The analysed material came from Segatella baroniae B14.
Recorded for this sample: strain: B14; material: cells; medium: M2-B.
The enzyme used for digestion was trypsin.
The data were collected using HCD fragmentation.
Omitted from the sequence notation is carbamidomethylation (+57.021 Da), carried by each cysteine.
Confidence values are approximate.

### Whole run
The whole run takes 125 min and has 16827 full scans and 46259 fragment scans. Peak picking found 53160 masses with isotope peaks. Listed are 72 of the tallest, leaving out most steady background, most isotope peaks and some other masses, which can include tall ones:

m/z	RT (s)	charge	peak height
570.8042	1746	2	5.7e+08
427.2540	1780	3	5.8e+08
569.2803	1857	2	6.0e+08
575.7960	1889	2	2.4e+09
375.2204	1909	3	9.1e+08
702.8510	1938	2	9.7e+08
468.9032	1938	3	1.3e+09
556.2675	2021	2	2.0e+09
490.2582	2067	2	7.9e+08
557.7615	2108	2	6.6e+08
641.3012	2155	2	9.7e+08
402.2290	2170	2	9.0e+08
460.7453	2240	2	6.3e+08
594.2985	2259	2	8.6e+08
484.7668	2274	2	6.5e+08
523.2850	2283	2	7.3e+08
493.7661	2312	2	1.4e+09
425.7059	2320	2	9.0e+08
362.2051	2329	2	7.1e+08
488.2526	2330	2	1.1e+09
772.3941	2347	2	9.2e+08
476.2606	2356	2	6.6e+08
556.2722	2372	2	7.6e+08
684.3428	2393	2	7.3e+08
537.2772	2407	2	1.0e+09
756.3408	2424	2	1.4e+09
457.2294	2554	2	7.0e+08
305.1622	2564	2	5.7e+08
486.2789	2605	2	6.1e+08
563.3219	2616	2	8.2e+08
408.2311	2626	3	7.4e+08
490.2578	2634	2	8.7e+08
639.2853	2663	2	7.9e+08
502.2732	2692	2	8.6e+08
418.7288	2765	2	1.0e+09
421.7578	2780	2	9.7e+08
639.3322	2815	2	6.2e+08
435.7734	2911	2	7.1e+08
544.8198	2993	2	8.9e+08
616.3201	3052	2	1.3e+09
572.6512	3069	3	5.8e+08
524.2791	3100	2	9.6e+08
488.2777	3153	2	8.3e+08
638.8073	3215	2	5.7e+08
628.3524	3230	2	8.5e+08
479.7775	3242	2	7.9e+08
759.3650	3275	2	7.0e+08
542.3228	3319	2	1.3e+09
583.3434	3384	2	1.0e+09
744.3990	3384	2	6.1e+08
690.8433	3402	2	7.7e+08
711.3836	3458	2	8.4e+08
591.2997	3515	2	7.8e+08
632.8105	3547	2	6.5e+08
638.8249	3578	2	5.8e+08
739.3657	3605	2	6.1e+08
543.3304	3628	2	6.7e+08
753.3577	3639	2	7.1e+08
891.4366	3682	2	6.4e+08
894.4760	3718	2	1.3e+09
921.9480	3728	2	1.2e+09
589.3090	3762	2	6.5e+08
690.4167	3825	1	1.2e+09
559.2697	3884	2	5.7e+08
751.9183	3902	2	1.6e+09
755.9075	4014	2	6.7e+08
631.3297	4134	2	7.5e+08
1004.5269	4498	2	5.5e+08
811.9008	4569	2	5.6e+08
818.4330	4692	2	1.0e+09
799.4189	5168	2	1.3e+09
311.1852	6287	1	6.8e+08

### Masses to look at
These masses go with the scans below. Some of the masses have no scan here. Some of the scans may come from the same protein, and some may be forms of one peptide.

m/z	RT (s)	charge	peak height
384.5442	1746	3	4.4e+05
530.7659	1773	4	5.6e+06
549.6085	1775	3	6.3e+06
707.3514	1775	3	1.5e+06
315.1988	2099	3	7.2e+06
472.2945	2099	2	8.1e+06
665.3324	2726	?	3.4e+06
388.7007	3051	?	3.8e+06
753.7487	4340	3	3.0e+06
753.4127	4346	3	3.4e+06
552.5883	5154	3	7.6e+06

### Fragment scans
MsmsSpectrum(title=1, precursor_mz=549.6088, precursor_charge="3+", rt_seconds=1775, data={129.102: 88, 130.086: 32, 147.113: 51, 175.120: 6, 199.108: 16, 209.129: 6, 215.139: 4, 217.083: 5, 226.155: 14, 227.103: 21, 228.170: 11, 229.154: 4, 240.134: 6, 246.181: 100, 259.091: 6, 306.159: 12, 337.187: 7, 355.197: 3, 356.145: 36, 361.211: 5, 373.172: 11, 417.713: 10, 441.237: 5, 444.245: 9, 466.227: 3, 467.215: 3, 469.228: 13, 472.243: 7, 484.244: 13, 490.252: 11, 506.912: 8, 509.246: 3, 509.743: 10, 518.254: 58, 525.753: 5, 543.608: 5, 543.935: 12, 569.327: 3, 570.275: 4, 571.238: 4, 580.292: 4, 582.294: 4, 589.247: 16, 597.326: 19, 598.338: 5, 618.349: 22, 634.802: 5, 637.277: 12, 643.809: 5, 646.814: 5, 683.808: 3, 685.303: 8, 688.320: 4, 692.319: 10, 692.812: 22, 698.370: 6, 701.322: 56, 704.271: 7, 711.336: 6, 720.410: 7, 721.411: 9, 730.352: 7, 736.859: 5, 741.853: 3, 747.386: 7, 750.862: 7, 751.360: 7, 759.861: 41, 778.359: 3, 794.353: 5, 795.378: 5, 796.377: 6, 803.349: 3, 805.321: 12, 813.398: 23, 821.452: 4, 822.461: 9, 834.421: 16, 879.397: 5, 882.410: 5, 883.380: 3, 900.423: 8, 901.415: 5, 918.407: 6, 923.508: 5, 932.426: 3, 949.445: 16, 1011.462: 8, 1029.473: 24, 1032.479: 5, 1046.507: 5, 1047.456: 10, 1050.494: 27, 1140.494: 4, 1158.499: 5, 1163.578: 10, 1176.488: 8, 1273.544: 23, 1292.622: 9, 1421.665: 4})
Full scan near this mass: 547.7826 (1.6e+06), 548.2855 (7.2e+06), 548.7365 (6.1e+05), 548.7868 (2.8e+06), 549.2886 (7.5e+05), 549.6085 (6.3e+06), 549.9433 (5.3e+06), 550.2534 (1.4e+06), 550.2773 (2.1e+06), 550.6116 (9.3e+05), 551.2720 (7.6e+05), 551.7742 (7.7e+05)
Shortlist: {"KPEEITDSEKEDVK": "99%"}
Source protein: Chaperone protein HtpG (PBR_1050, D8DST1, Segatella baroniae)
Peak labels: y1-H2O = 129.102, y1-NH3 = 130.086, y1 = 147.113, PE-CO internal = 199.108, b2-NH3 = 209.129, IT internal = 215.139, TD internal = 217.083, b2 = 226.155, PE internal = 227.103, y2-H2O = 228.170, y2-NH3 = 229.154, y2 = 246.181, EE internal = 259.091, b3-H2O = 337.187, b3 = 355.197, PEE internal = 356.145, y3 = 361.211, KED internal = 373.172, y7^2 = 417.713, b4-H2O = 466.227, b4-NH3 = 467.215, PEEI internal = 469.228, y4-H2O = 472.243, b4 = 484.244, y4 = 490.252, y13^3 = 506.912, y9^2 = 525.753, precursor-H2O^3 = 543.608, precursor-NH3^3 = 543.935, a5 = 569.327, PEEIT internal = 570.275, b5-NH3 = 580.292, y10^2 = 582.294, b5 = 597.326, y5 = 618.349, b11-H2O^2 = 634.802, b11^2 = 643.809, y11^2 = 646.814, PEEITD internal = 685.303, b12-H2O^2 = 692.319, b12-NH3^2 = 692.812, b6 = 698.370, b12^2 = 701.322, y12^2 = 711.336, b13-H2O^2 = 741.853, y6 = 747.386, b13^2 = 750.862, b13^2 iso1 = 751.360, y13^2 = 759.861, b7-NH3 = 796.377, b7 = 813.398, y7 = 834.421, b8 = 900.423, y8-NH3 = 932.426, y8 = 949.445, b9-H2O = 1011.462, b9 = 1029.473, y9-H2O = 1032.479, y9 = 1050.494, y10 = 1163.578, y11 = 1292.622, y12 = 1421.665

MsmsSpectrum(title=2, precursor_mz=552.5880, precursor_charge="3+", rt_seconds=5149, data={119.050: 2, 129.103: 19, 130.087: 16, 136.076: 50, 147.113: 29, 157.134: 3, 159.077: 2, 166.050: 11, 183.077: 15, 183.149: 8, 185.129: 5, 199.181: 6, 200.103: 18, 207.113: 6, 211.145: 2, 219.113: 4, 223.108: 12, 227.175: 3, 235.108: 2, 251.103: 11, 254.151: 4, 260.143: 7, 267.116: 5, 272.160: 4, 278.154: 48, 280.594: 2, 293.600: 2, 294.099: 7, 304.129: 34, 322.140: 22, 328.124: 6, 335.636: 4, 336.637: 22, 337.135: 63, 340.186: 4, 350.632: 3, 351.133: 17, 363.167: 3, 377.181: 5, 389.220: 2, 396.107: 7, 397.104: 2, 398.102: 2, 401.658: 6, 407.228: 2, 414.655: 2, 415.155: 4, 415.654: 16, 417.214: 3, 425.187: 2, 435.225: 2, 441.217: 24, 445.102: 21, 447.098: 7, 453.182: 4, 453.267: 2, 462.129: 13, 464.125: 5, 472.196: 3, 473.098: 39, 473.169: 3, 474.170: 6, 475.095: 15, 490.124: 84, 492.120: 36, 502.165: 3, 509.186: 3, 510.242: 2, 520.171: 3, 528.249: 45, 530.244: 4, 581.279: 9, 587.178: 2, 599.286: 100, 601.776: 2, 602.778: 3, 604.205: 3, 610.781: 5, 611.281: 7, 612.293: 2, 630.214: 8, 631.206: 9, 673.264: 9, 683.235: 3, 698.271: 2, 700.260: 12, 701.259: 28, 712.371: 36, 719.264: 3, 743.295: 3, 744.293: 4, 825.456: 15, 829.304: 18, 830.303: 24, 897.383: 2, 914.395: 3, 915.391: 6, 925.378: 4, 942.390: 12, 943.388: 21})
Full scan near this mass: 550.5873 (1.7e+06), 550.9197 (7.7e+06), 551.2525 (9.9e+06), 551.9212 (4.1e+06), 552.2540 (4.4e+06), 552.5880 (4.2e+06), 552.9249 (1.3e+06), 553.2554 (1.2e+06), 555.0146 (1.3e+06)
Shortlist: no peptide assigned

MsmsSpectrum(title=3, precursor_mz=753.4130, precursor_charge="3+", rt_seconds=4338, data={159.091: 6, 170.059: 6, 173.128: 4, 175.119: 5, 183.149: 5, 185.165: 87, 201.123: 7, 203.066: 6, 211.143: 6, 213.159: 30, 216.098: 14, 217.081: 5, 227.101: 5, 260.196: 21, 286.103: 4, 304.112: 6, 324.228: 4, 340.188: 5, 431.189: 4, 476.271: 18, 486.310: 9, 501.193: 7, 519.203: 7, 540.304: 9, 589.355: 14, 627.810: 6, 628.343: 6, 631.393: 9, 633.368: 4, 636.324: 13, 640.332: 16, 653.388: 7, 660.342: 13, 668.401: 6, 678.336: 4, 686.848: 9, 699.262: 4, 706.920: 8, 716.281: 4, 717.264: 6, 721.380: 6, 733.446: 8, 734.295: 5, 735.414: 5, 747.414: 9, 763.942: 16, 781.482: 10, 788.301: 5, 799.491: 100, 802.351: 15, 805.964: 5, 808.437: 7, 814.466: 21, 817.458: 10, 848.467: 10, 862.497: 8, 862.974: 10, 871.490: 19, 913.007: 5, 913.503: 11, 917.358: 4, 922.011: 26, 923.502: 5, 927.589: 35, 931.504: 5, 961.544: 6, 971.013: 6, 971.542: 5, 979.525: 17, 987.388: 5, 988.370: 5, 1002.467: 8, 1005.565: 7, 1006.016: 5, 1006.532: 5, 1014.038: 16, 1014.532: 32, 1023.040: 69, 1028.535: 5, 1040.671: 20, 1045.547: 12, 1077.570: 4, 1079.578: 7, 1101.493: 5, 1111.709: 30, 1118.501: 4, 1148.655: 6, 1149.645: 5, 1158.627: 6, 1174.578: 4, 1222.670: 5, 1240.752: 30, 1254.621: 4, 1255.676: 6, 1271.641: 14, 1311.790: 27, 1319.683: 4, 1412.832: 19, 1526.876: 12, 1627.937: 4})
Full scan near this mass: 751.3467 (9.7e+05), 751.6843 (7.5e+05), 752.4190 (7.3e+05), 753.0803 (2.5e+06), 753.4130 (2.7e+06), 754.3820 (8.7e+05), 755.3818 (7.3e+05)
Shortlist: {"VLSDTNTNTAEALKPILSEIK at M+1": "99%"}
Source protein: Chaperone protein HtpG (PBR_1050, D8DST1, Segatella baroniae)
Peak labels: LS-CO internal = 173.128, PI-CO internal = 183.149, a2 = 185.165, LS internal = 201.123, SD internal = 203.066, PI internal = 211.143, b2 = 213.159, TN internal = 216.098, DT internal = 217.081, y2 = 260.196, SDT-H2O internal = 286.103, SDT internal = 304.112, PIL internal = 324.228, TNTN internal = 431.189, y4 = 476.271, PILSE internal = 540.304, y5 = 589.355, PILSEI internal = 653.388, y13^2 = 706.920, y14^2 = 763.942, y7-H2O = 781.482, y7 = 799.491, y15^2 = 814.466, y16-NH3^2 = 862.974, y16^2 = 871.490, y17-H2O^2 = 913.007, y17-NH3^2 = 913.503, y17^2 = 922.011, y8 = 927.589, y18-NH3^2 = 971.013, y18^2 = 979.525, y19-H2O^2 = 1014.038, y19-NH3^2 = 1014.532, y19^2 = 1023.040, y9 = 1040.671, y20^2 = 1079.578, y10 = 1111.709, y11 = 1240.752, y12 = 1311.790, y13 = 1412.832, y14 = 1526.876, y15 = 1627.937

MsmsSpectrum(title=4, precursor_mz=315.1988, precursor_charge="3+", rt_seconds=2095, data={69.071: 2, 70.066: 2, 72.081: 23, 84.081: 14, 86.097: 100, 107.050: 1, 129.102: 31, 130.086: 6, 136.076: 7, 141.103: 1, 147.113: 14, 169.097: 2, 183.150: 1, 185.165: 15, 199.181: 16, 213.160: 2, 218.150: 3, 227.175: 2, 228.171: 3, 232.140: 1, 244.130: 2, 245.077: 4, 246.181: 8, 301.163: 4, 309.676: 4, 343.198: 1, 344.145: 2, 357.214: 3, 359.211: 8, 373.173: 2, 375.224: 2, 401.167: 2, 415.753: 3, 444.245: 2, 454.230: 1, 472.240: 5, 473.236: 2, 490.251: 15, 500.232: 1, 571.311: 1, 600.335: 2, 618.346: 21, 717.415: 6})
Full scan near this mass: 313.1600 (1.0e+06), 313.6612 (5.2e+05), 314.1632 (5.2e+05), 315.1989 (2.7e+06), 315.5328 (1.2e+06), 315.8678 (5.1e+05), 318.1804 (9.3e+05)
Shortlist: {"LIVKDEVK": "99%"}
Source protein: Chaperone protein HtpG (PBR_1050, D8DST1, Segatella baroniae)
Peak labels: Imm-V = 72.081, Imm-K-NH3 = 84.081, Imm-L/I = 86.097, y1-H2O = 129.102, y1-NH3 = 130.086, y1 = 147.113, IV-CO internal = 185.165, a2 = 199.181, IV internal = 213.160, b2 = 227.175, y2-H2O = 228.171, KD internal = 244.130, DE internal = 245.077, y2 = 246.181, y5-NH3^2 = 301.163, y5^2 = 309.676, VKD internal = 343.198, DEV internal = 344.145, y3-H2O = 357.214, y6^2 = 359.211, KDE internal = 373.173, y3 = 375.224, y7^2 = 415.753, y4-H2O = 472.240, y4 = 490.251, y5-H2O = 600.335, y5 = 618.346, y6 = 717.415

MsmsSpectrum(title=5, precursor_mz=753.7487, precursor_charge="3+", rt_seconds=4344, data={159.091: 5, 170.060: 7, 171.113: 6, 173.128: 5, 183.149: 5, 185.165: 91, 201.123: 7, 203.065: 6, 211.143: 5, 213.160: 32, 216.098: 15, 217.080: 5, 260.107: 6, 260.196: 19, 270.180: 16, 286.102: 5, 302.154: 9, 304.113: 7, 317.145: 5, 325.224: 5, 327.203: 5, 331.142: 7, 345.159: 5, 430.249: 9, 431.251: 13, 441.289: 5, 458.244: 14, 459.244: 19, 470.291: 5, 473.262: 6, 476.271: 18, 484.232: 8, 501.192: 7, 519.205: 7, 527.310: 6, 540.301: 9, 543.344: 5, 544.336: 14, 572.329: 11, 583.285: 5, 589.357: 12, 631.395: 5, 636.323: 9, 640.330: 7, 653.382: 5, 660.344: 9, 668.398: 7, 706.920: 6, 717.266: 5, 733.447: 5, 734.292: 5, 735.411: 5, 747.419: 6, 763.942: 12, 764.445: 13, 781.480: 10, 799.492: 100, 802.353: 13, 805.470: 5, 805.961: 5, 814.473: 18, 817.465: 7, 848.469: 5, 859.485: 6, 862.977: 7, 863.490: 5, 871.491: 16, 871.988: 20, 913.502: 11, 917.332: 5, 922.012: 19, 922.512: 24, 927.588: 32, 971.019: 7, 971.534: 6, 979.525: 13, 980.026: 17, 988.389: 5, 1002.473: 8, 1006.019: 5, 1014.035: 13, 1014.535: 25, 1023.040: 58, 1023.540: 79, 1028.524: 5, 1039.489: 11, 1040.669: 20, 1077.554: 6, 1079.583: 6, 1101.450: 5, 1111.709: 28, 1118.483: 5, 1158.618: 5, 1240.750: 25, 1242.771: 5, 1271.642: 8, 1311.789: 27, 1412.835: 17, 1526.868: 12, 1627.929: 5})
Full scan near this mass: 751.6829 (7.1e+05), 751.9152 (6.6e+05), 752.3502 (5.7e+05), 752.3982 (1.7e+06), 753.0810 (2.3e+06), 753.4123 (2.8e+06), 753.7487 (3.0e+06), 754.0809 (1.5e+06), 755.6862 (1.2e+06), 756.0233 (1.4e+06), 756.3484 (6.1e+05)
Shortlist: {"VLSDTNTNTAEALKPILSEIK at M+2": "99%"}
Source protein: Chaperone protein HtpG (PBR_1050, D8DST1, Segatella baroniae)
Peak labels: LS-CO internal = 173.128, PI-CO internal = 183.149, a2 = 185.165, LS internal = 201.123, SD internal = 203.065, PI internal = 211.143, b2 = 213.160, TN internal = 216.098, DT internal = 217.080, y2 = 260.196, SDT-H2O internal = 286.102, SDT internal = 304.113, TNT internal = 317.145, y4-NH3 = 459.244, y4 = 476.271, PILSE internal = 540.301, y5-NH3 = 572.329, y5 = 589.357, PILSEI internal = 653.382, y13^2 = 706.920, y14^2 = 763.942, y14^2 iso1 = 764.445, y7-H2O = 781.480, y7 = 799.492, y15^2 = 814.473, y16-NH3^2 = 862.977, y16^2 = 871.491, y16^2 iso1 = 871.988, y17-NH3^2 = 913.502, y17^2 = 922.012, y17^2 iso1 = 922.512, y8 = 927.588, y18-NH3^2 = 971.019, y18^2 = 979.525, y18^2 iso1 = 980.026, y19-H2O^2 = 1014.035, y19-NH3^2 = 1014.535, y19^2 = 1023.040, y19^2 iso1 = 1023.540, y9 = 1040.669, y20^2 = 1079.583, y10 = 1111.709, y11 = 1240.750, y12 = 1311.789, y13 = 1412.835, y14 = 1526.868, y15 = 1627.929

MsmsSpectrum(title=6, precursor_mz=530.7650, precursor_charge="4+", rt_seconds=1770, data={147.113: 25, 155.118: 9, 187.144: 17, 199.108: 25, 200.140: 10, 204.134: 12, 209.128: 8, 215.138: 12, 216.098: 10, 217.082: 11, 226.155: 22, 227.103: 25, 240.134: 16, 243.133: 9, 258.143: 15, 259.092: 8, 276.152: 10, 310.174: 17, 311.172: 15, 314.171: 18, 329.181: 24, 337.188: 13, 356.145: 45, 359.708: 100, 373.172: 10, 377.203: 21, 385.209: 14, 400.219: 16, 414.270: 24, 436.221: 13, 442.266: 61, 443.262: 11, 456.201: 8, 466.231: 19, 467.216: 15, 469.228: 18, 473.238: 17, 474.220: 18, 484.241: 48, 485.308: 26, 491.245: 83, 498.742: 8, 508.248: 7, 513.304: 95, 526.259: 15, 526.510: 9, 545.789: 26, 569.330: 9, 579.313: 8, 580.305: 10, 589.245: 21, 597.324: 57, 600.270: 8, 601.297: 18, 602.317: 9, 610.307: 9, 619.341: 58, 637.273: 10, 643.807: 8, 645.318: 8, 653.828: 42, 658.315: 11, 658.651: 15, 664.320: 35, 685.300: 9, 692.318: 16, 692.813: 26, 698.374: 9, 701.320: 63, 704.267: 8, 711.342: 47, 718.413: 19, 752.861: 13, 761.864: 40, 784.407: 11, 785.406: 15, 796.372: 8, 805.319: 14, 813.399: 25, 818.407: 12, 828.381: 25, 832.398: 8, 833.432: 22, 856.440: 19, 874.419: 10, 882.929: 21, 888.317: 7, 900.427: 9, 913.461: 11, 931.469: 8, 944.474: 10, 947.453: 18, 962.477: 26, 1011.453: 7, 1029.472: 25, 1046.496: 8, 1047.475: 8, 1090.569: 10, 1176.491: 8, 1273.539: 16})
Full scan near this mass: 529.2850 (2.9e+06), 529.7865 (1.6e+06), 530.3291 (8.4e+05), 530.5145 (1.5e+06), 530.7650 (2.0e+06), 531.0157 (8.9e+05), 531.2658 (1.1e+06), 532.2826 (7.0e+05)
Shortlist: {"KPEEITDSEKEDVKNTEK at M+1": "99%"}
Source protein: Chaperone protein HtpG (PBR_1050, D8DST1, Segatella baroniae)
Peak labels: y1 = 147.113, IT-CO internal = 187.144, PE-CO internal = 199.108, b2-NH3 = 209.128, IT internal = 215.138, NT internal = 216.098, TD internal = 217.082, b2 = 226.155, PE internal = 227.103, EI internal = 243.133, y2-H2O = 258.143, EE internal = 259.092, y2 = 276.152, y5^2 = 310.174, b3-H2O = 337.188, PEE internal = 356.145, y6^2 = 359.708, KED internal = 373.172, y3 = 377.203, y11^3 = 436.221, VKNT internal = 443.262, b4-H2O = 466.231, b4-NH3 = 467.216, PEEI internal = 469.228, y4-H2O = 473.238, y4-NH3 = 474.220, b4 = 484.241, y4 = 491.245, y13^3 = 508.248, precursor-NH3^4 = 526.259, precursor-NH3^4 iso1 = 526.510, y9^2 = 545.789, a5 = 569.330, b5-H2O = 579.313, b5 = 597.324, y5-NH3 = 602.317, y10^2 = 610.307, y5 = 619.341, b11^2 = 643.807, y11-NH3^2 = 645.318, y11^2 = 653.828, b17^3 = 658.315, b17^3 iso1 = 658.651, y17^3 = 664.320, PEEITD internal = 685.300, b12-H2O^2 = 692.318, b12-NH3^2 = 692.813, b6 = 698.374, b12^2 = 701.320, y12^2 = 711.342, y6 = 718.413, y13-H2O^2 = 752.861, y13^2 = 761.864, a7 = 785.406, b7-NH3 = 796.372, b7 = 813.399, y14^2 = 818.407, y7 = 833.432, y15-NH3^2 = 874.419, y15^2 = 882.929, b8 = 900.427, y8-H2O = 944.474, y16^2 = 947.453, y8 = 962.477, b9-H2O = 1011.453, b9 = 1029.472, y9 = 1090.569

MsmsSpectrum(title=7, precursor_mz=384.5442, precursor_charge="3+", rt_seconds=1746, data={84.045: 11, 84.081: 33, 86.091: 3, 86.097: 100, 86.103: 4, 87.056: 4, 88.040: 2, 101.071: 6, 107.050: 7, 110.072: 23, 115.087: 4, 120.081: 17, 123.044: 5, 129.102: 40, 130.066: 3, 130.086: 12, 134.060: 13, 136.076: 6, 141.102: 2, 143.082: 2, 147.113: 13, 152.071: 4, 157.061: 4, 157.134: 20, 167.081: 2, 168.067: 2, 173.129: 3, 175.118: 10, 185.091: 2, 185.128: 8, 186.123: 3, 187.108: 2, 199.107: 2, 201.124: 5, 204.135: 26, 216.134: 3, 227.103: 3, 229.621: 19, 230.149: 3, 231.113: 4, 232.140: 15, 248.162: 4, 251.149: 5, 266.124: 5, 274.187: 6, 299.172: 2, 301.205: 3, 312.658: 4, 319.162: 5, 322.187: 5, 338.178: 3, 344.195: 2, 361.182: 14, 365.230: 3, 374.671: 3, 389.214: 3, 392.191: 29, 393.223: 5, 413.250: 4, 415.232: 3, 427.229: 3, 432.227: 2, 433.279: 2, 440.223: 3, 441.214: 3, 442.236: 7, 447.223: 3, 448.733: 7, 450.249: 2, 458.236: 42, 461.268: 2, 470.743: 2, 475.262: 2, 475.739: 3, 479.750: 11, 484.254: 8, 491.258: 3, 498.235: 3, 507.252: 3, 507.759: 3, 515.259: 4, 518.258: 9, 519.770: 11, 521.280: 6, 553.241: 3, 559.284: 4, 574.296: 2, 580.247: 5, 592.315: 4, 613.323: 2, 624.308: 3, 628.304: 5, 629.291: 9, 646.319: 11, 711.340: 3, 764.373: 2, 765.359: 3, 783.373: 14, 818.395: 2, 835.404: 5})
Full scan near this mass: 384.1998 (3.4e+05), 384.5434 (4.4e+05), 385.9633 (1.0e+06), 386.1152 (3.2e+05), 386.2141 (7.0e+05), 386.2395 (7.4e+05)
Shortlist: {"LAALHQAQN[Deamidated]GK": "99%"}
Source protein: Chaperone protein HtpG (PBR_1050, D8DST1, Segatella baroniae)
Peak labels: Imm-Q-NH3 = 84.045, Imm-K-NH3 = 84.081, Imm-L/I = 86.097, Imm-Q = 101.071, Imm-H = 110.072, AA-CO internal = 115.087, y1-H2O = 129.102, y1-NH3 = 130.086, AA internal = 143.082, y1 = 147.113, a2 = 157.134, b2 = 185.128, y2-H2O = 186.123, y2-NH3 = 187.108, y2 = 204.135, LH internal = 251.149, HQ internal = 266.124, y3 = 319.162, ALH internal = 322.187, y7^2 = 392.191, AALH internal = 393.223, y8-NH3^2 = 440.223, y4 = 447.223, y8^2 = 448.733, ALHQ internal = 450.249, y9-NH3^2 = 475.739, y9^2 = 484.254, y5 = 518.258, y10^2 = 519.770, y6-NH3 = 629.291, y6 = 646.319, y7 = 783.373

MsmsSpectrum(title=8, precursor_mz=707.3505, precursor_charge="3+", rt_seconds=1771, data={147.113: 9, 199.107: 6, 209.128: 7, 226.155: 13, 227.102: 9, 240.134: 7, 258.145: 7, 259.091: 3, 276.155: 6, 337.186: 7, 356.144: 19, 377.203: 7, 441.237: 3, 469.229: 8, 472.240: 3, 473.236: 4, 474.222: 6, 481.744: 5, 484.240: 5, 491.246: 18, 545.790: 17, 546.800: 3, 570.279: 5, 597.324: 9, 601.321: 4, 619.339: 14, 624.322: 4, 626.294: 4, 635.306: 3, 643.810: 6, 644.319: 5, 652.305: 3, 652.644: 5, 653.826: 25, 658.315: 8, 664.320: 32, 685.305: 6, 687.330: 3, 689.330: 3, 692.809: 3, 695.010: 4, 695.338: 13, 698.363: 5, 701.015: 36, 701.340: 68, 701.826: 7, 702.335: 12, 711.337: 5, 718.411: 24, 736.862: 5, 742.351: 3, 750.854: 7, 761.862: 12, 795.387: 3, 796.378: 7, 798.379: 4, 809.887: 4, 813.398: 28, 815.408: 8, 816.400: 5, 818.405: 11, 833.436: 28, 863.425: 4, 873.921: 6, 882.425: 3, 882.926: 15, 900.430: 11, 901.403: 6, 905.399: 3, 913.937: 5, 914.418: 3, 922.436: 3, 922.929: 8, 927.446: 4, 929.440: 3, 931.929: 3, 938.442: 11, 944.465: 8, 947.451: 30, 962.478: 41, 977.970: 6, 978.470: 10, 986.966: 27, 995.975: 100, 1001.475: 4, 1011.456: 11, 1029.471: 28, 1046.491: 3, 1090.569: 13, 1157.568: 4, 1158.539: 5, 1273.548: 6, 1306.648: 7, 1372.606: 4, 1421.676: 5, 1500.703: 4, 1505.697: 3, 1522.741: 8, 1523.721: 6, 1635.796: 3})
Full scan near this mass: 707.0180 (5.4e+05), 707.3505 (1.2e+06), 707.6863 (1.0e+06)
Shortlist: {"KPEEITDSEKEDVKNTEK at M+1": "99%"}
Source protein: Chaperone protein HtpG (PBR_1050, D8DST1, Segatella baroniae)
Peak labels: y1 = 147.113, PE-CO internal = 199.107, b2-NH3 = 209.128, b2 = 226.155, PE internal = 227.102, y2-H2O = 258.145, EE internal = 259.091, y2 = 276.155, b3-H2O = 337.186, PEE internal = 356.144, y3 = 377.203, PEEI internal = 469.229, KEDV internal = 472.240, y4-H2O = 473.236, y4-NH3 = 474.222, y8^2 = 481.744, b4 = 484.240, y4 = 491.246, y9^2 = 545.790, b10-H2O^2 = 570.279, b5 = 597.324, y5 = 619.339, b11^2 = 643.810, y11^2 = 653.826, y17^3 = 664.320, PEEITD internal = 685.305, b12-NH3^2 = 692.809, precursor-H2O^3 = 701.015, precursor-NH3^3 = 701.340, y12-H2O^2 = 702.335, y12^2 = 711.337, y6 = 718.411, b13^2 = 750.854, y13^2 = 761.862, b7-H2O = 795.387, b7-NH3 = 796.378, y14-NH3^2 = 809.887, b7 = 813.398, y14^2 = 818.405, y7 = 833.436, y15-H2O^2 = 873.921, b8-H2O = 882.425, y15^2 = 882.926, b8 = 900.430, b16-NH3^2 = 913.937, y16-H2O^2 = 938.442, y8-H2O = 944.465, y16^2 = 947.451, y8 = 962.478, b17-H2O^2 = 977.970, b17-H2O^2 iso1 = 978.470, b17^2 = 986.966, y17^2 = 995.975, a9 = 1001.475, b9-H2O = 1011.456, b9 = 1029.471, y9 = 1090.569, b10 = 1157.568, y11 = 1306.648, y12 = 1421.676, b13 = 1500.703, y13-NH3 = 1505.697, y14 = 1635.796

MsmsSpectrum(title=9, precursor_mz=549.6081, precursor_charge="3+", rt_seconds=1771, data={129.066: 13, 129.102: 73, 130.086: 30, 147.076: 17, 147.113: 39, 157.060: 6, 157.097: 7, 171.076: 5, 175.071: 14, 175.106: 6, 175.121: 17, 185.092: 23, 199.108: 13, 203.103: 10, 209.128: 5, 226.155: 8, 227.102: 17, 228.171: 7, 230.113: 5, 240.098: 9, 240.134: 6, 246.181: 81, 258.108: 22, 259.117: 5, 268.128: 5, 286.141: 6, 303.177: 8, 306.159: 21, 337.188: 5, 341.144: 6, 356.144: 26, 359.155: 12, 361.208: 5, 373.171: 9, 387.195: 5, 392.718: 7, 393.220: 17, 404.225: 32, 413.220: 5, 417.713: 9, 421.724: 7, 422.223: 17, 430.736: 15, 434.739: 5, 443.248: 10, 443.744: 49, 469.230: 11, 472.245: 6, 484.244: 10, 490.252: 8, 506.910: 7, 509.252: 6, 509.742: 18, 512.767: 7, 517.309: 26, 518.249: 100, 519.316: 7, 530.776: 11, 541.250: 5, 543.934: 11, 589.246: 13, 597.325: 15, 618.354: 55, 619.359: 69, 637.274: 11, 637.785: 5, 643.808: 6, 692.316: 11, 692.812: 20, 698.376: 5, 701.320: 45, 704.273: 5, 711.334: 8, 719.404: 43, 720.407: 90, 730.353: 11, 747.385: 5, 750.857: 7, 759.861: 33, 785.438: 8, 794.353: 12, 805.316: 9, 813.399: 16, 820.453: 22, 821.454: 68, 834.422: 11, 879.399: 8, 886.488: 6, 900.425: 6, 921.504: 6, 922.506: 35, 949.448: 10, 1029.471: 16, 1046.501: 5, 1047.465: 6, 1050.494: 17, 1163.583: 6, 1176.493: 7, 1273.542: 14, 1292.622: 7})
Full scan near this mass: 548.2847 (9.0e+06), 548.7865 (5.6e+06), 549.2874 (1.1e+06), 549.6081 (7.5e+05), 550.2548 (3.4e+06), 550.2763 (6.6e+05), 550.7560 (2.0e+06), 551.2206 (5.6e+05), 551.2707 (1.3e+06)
The same precursor as scan 1 and at about the same time. The peaks in common include that scan's y7^2, y8, y9, y10, y11, y12^2, y13^2 and y13^3.
Shortlist: {"KPEEITDSEKEDVK": "99%"}
Source protein: Chaperone protein HtpG (PBR_1050, D8DST1, Segatella baroniae)
Peak labels: y1-H2O = 129.102, y1-NH3 = 130.086, y1 = 147.113, b2-NH3 = 209.128, b2 = 226.155, y2-H2O = 228.171, y2 = 246.181, b3-H2O = 337.188, PEE internal = 356.144, y3 = 361.208, KED internal = 373.171, y7^2 = 417.713, PEEI internal = 469.230, y4-H2O = 472.245, b4 = 484.244, y4 = 490.252, y13^3 = 506.910, precursor-NH3^3 = 543.934, b5 = 597.325, b11^2 = 643.808, b12-H2O^2 = 692.316, b12-NH3^2 = 692.812, b6 = 698.376, b12^2 = 701.320, y12^2 = 711.334, y6 = 747.385, b13^2 = 750.857, y13^2 = 759.861, b7 = 813.399, y7 = 834.422, b8 = 900.425, y8 = 949.448, b9 = 1029.471, y9 = 1050.494, y10 = 1163.583, y11 = 1292.622

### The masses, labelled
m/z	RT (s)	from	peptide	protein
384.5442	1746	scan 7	LAALHQAQN[Deamidated]GK	Chaperone protein HtpG (D8DST1)
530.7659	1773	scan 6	KPEEITDSEKEDVKNTEK at M+1	Chaperone protein HtpG (D8DST1)
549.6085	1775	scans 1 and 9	KPEEITDSEKEDVK	Chaperone protein HtpG (D8DST1)
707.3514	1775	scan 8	KPEEITDSEKEDVKNTEK at M+1	Chaperone protein HtpG (D8DST1)
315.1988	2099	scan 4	LIVKDEVK	Chaperone protein HtpG (D8DST1)
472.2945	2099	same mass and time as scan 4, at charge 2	LIVKDEVK	Chaperone protein HtpG (D8DST1)
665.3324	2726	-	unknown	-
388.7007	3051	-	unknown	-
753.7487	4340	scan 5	VLSDTNTNTAEALKPILSEIK at M+2	Chaperone protein HtpG (D8DST1)
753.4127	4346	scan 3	VLSDTNTNTAEALKPILSEIK at M+1	Chaperone protein HtpG (D8DST1)
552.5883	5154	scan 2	unknown	-

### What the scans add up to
- Scans 1, 3, 4, 5, 6, 7, 8 and 9: 5 peptides of Chaperone protein HtpG (PBR_1050, D8DST1, Segatella baroniae). These scans cover residues 483-490, 577-597 and 603-631 of its 685 residues.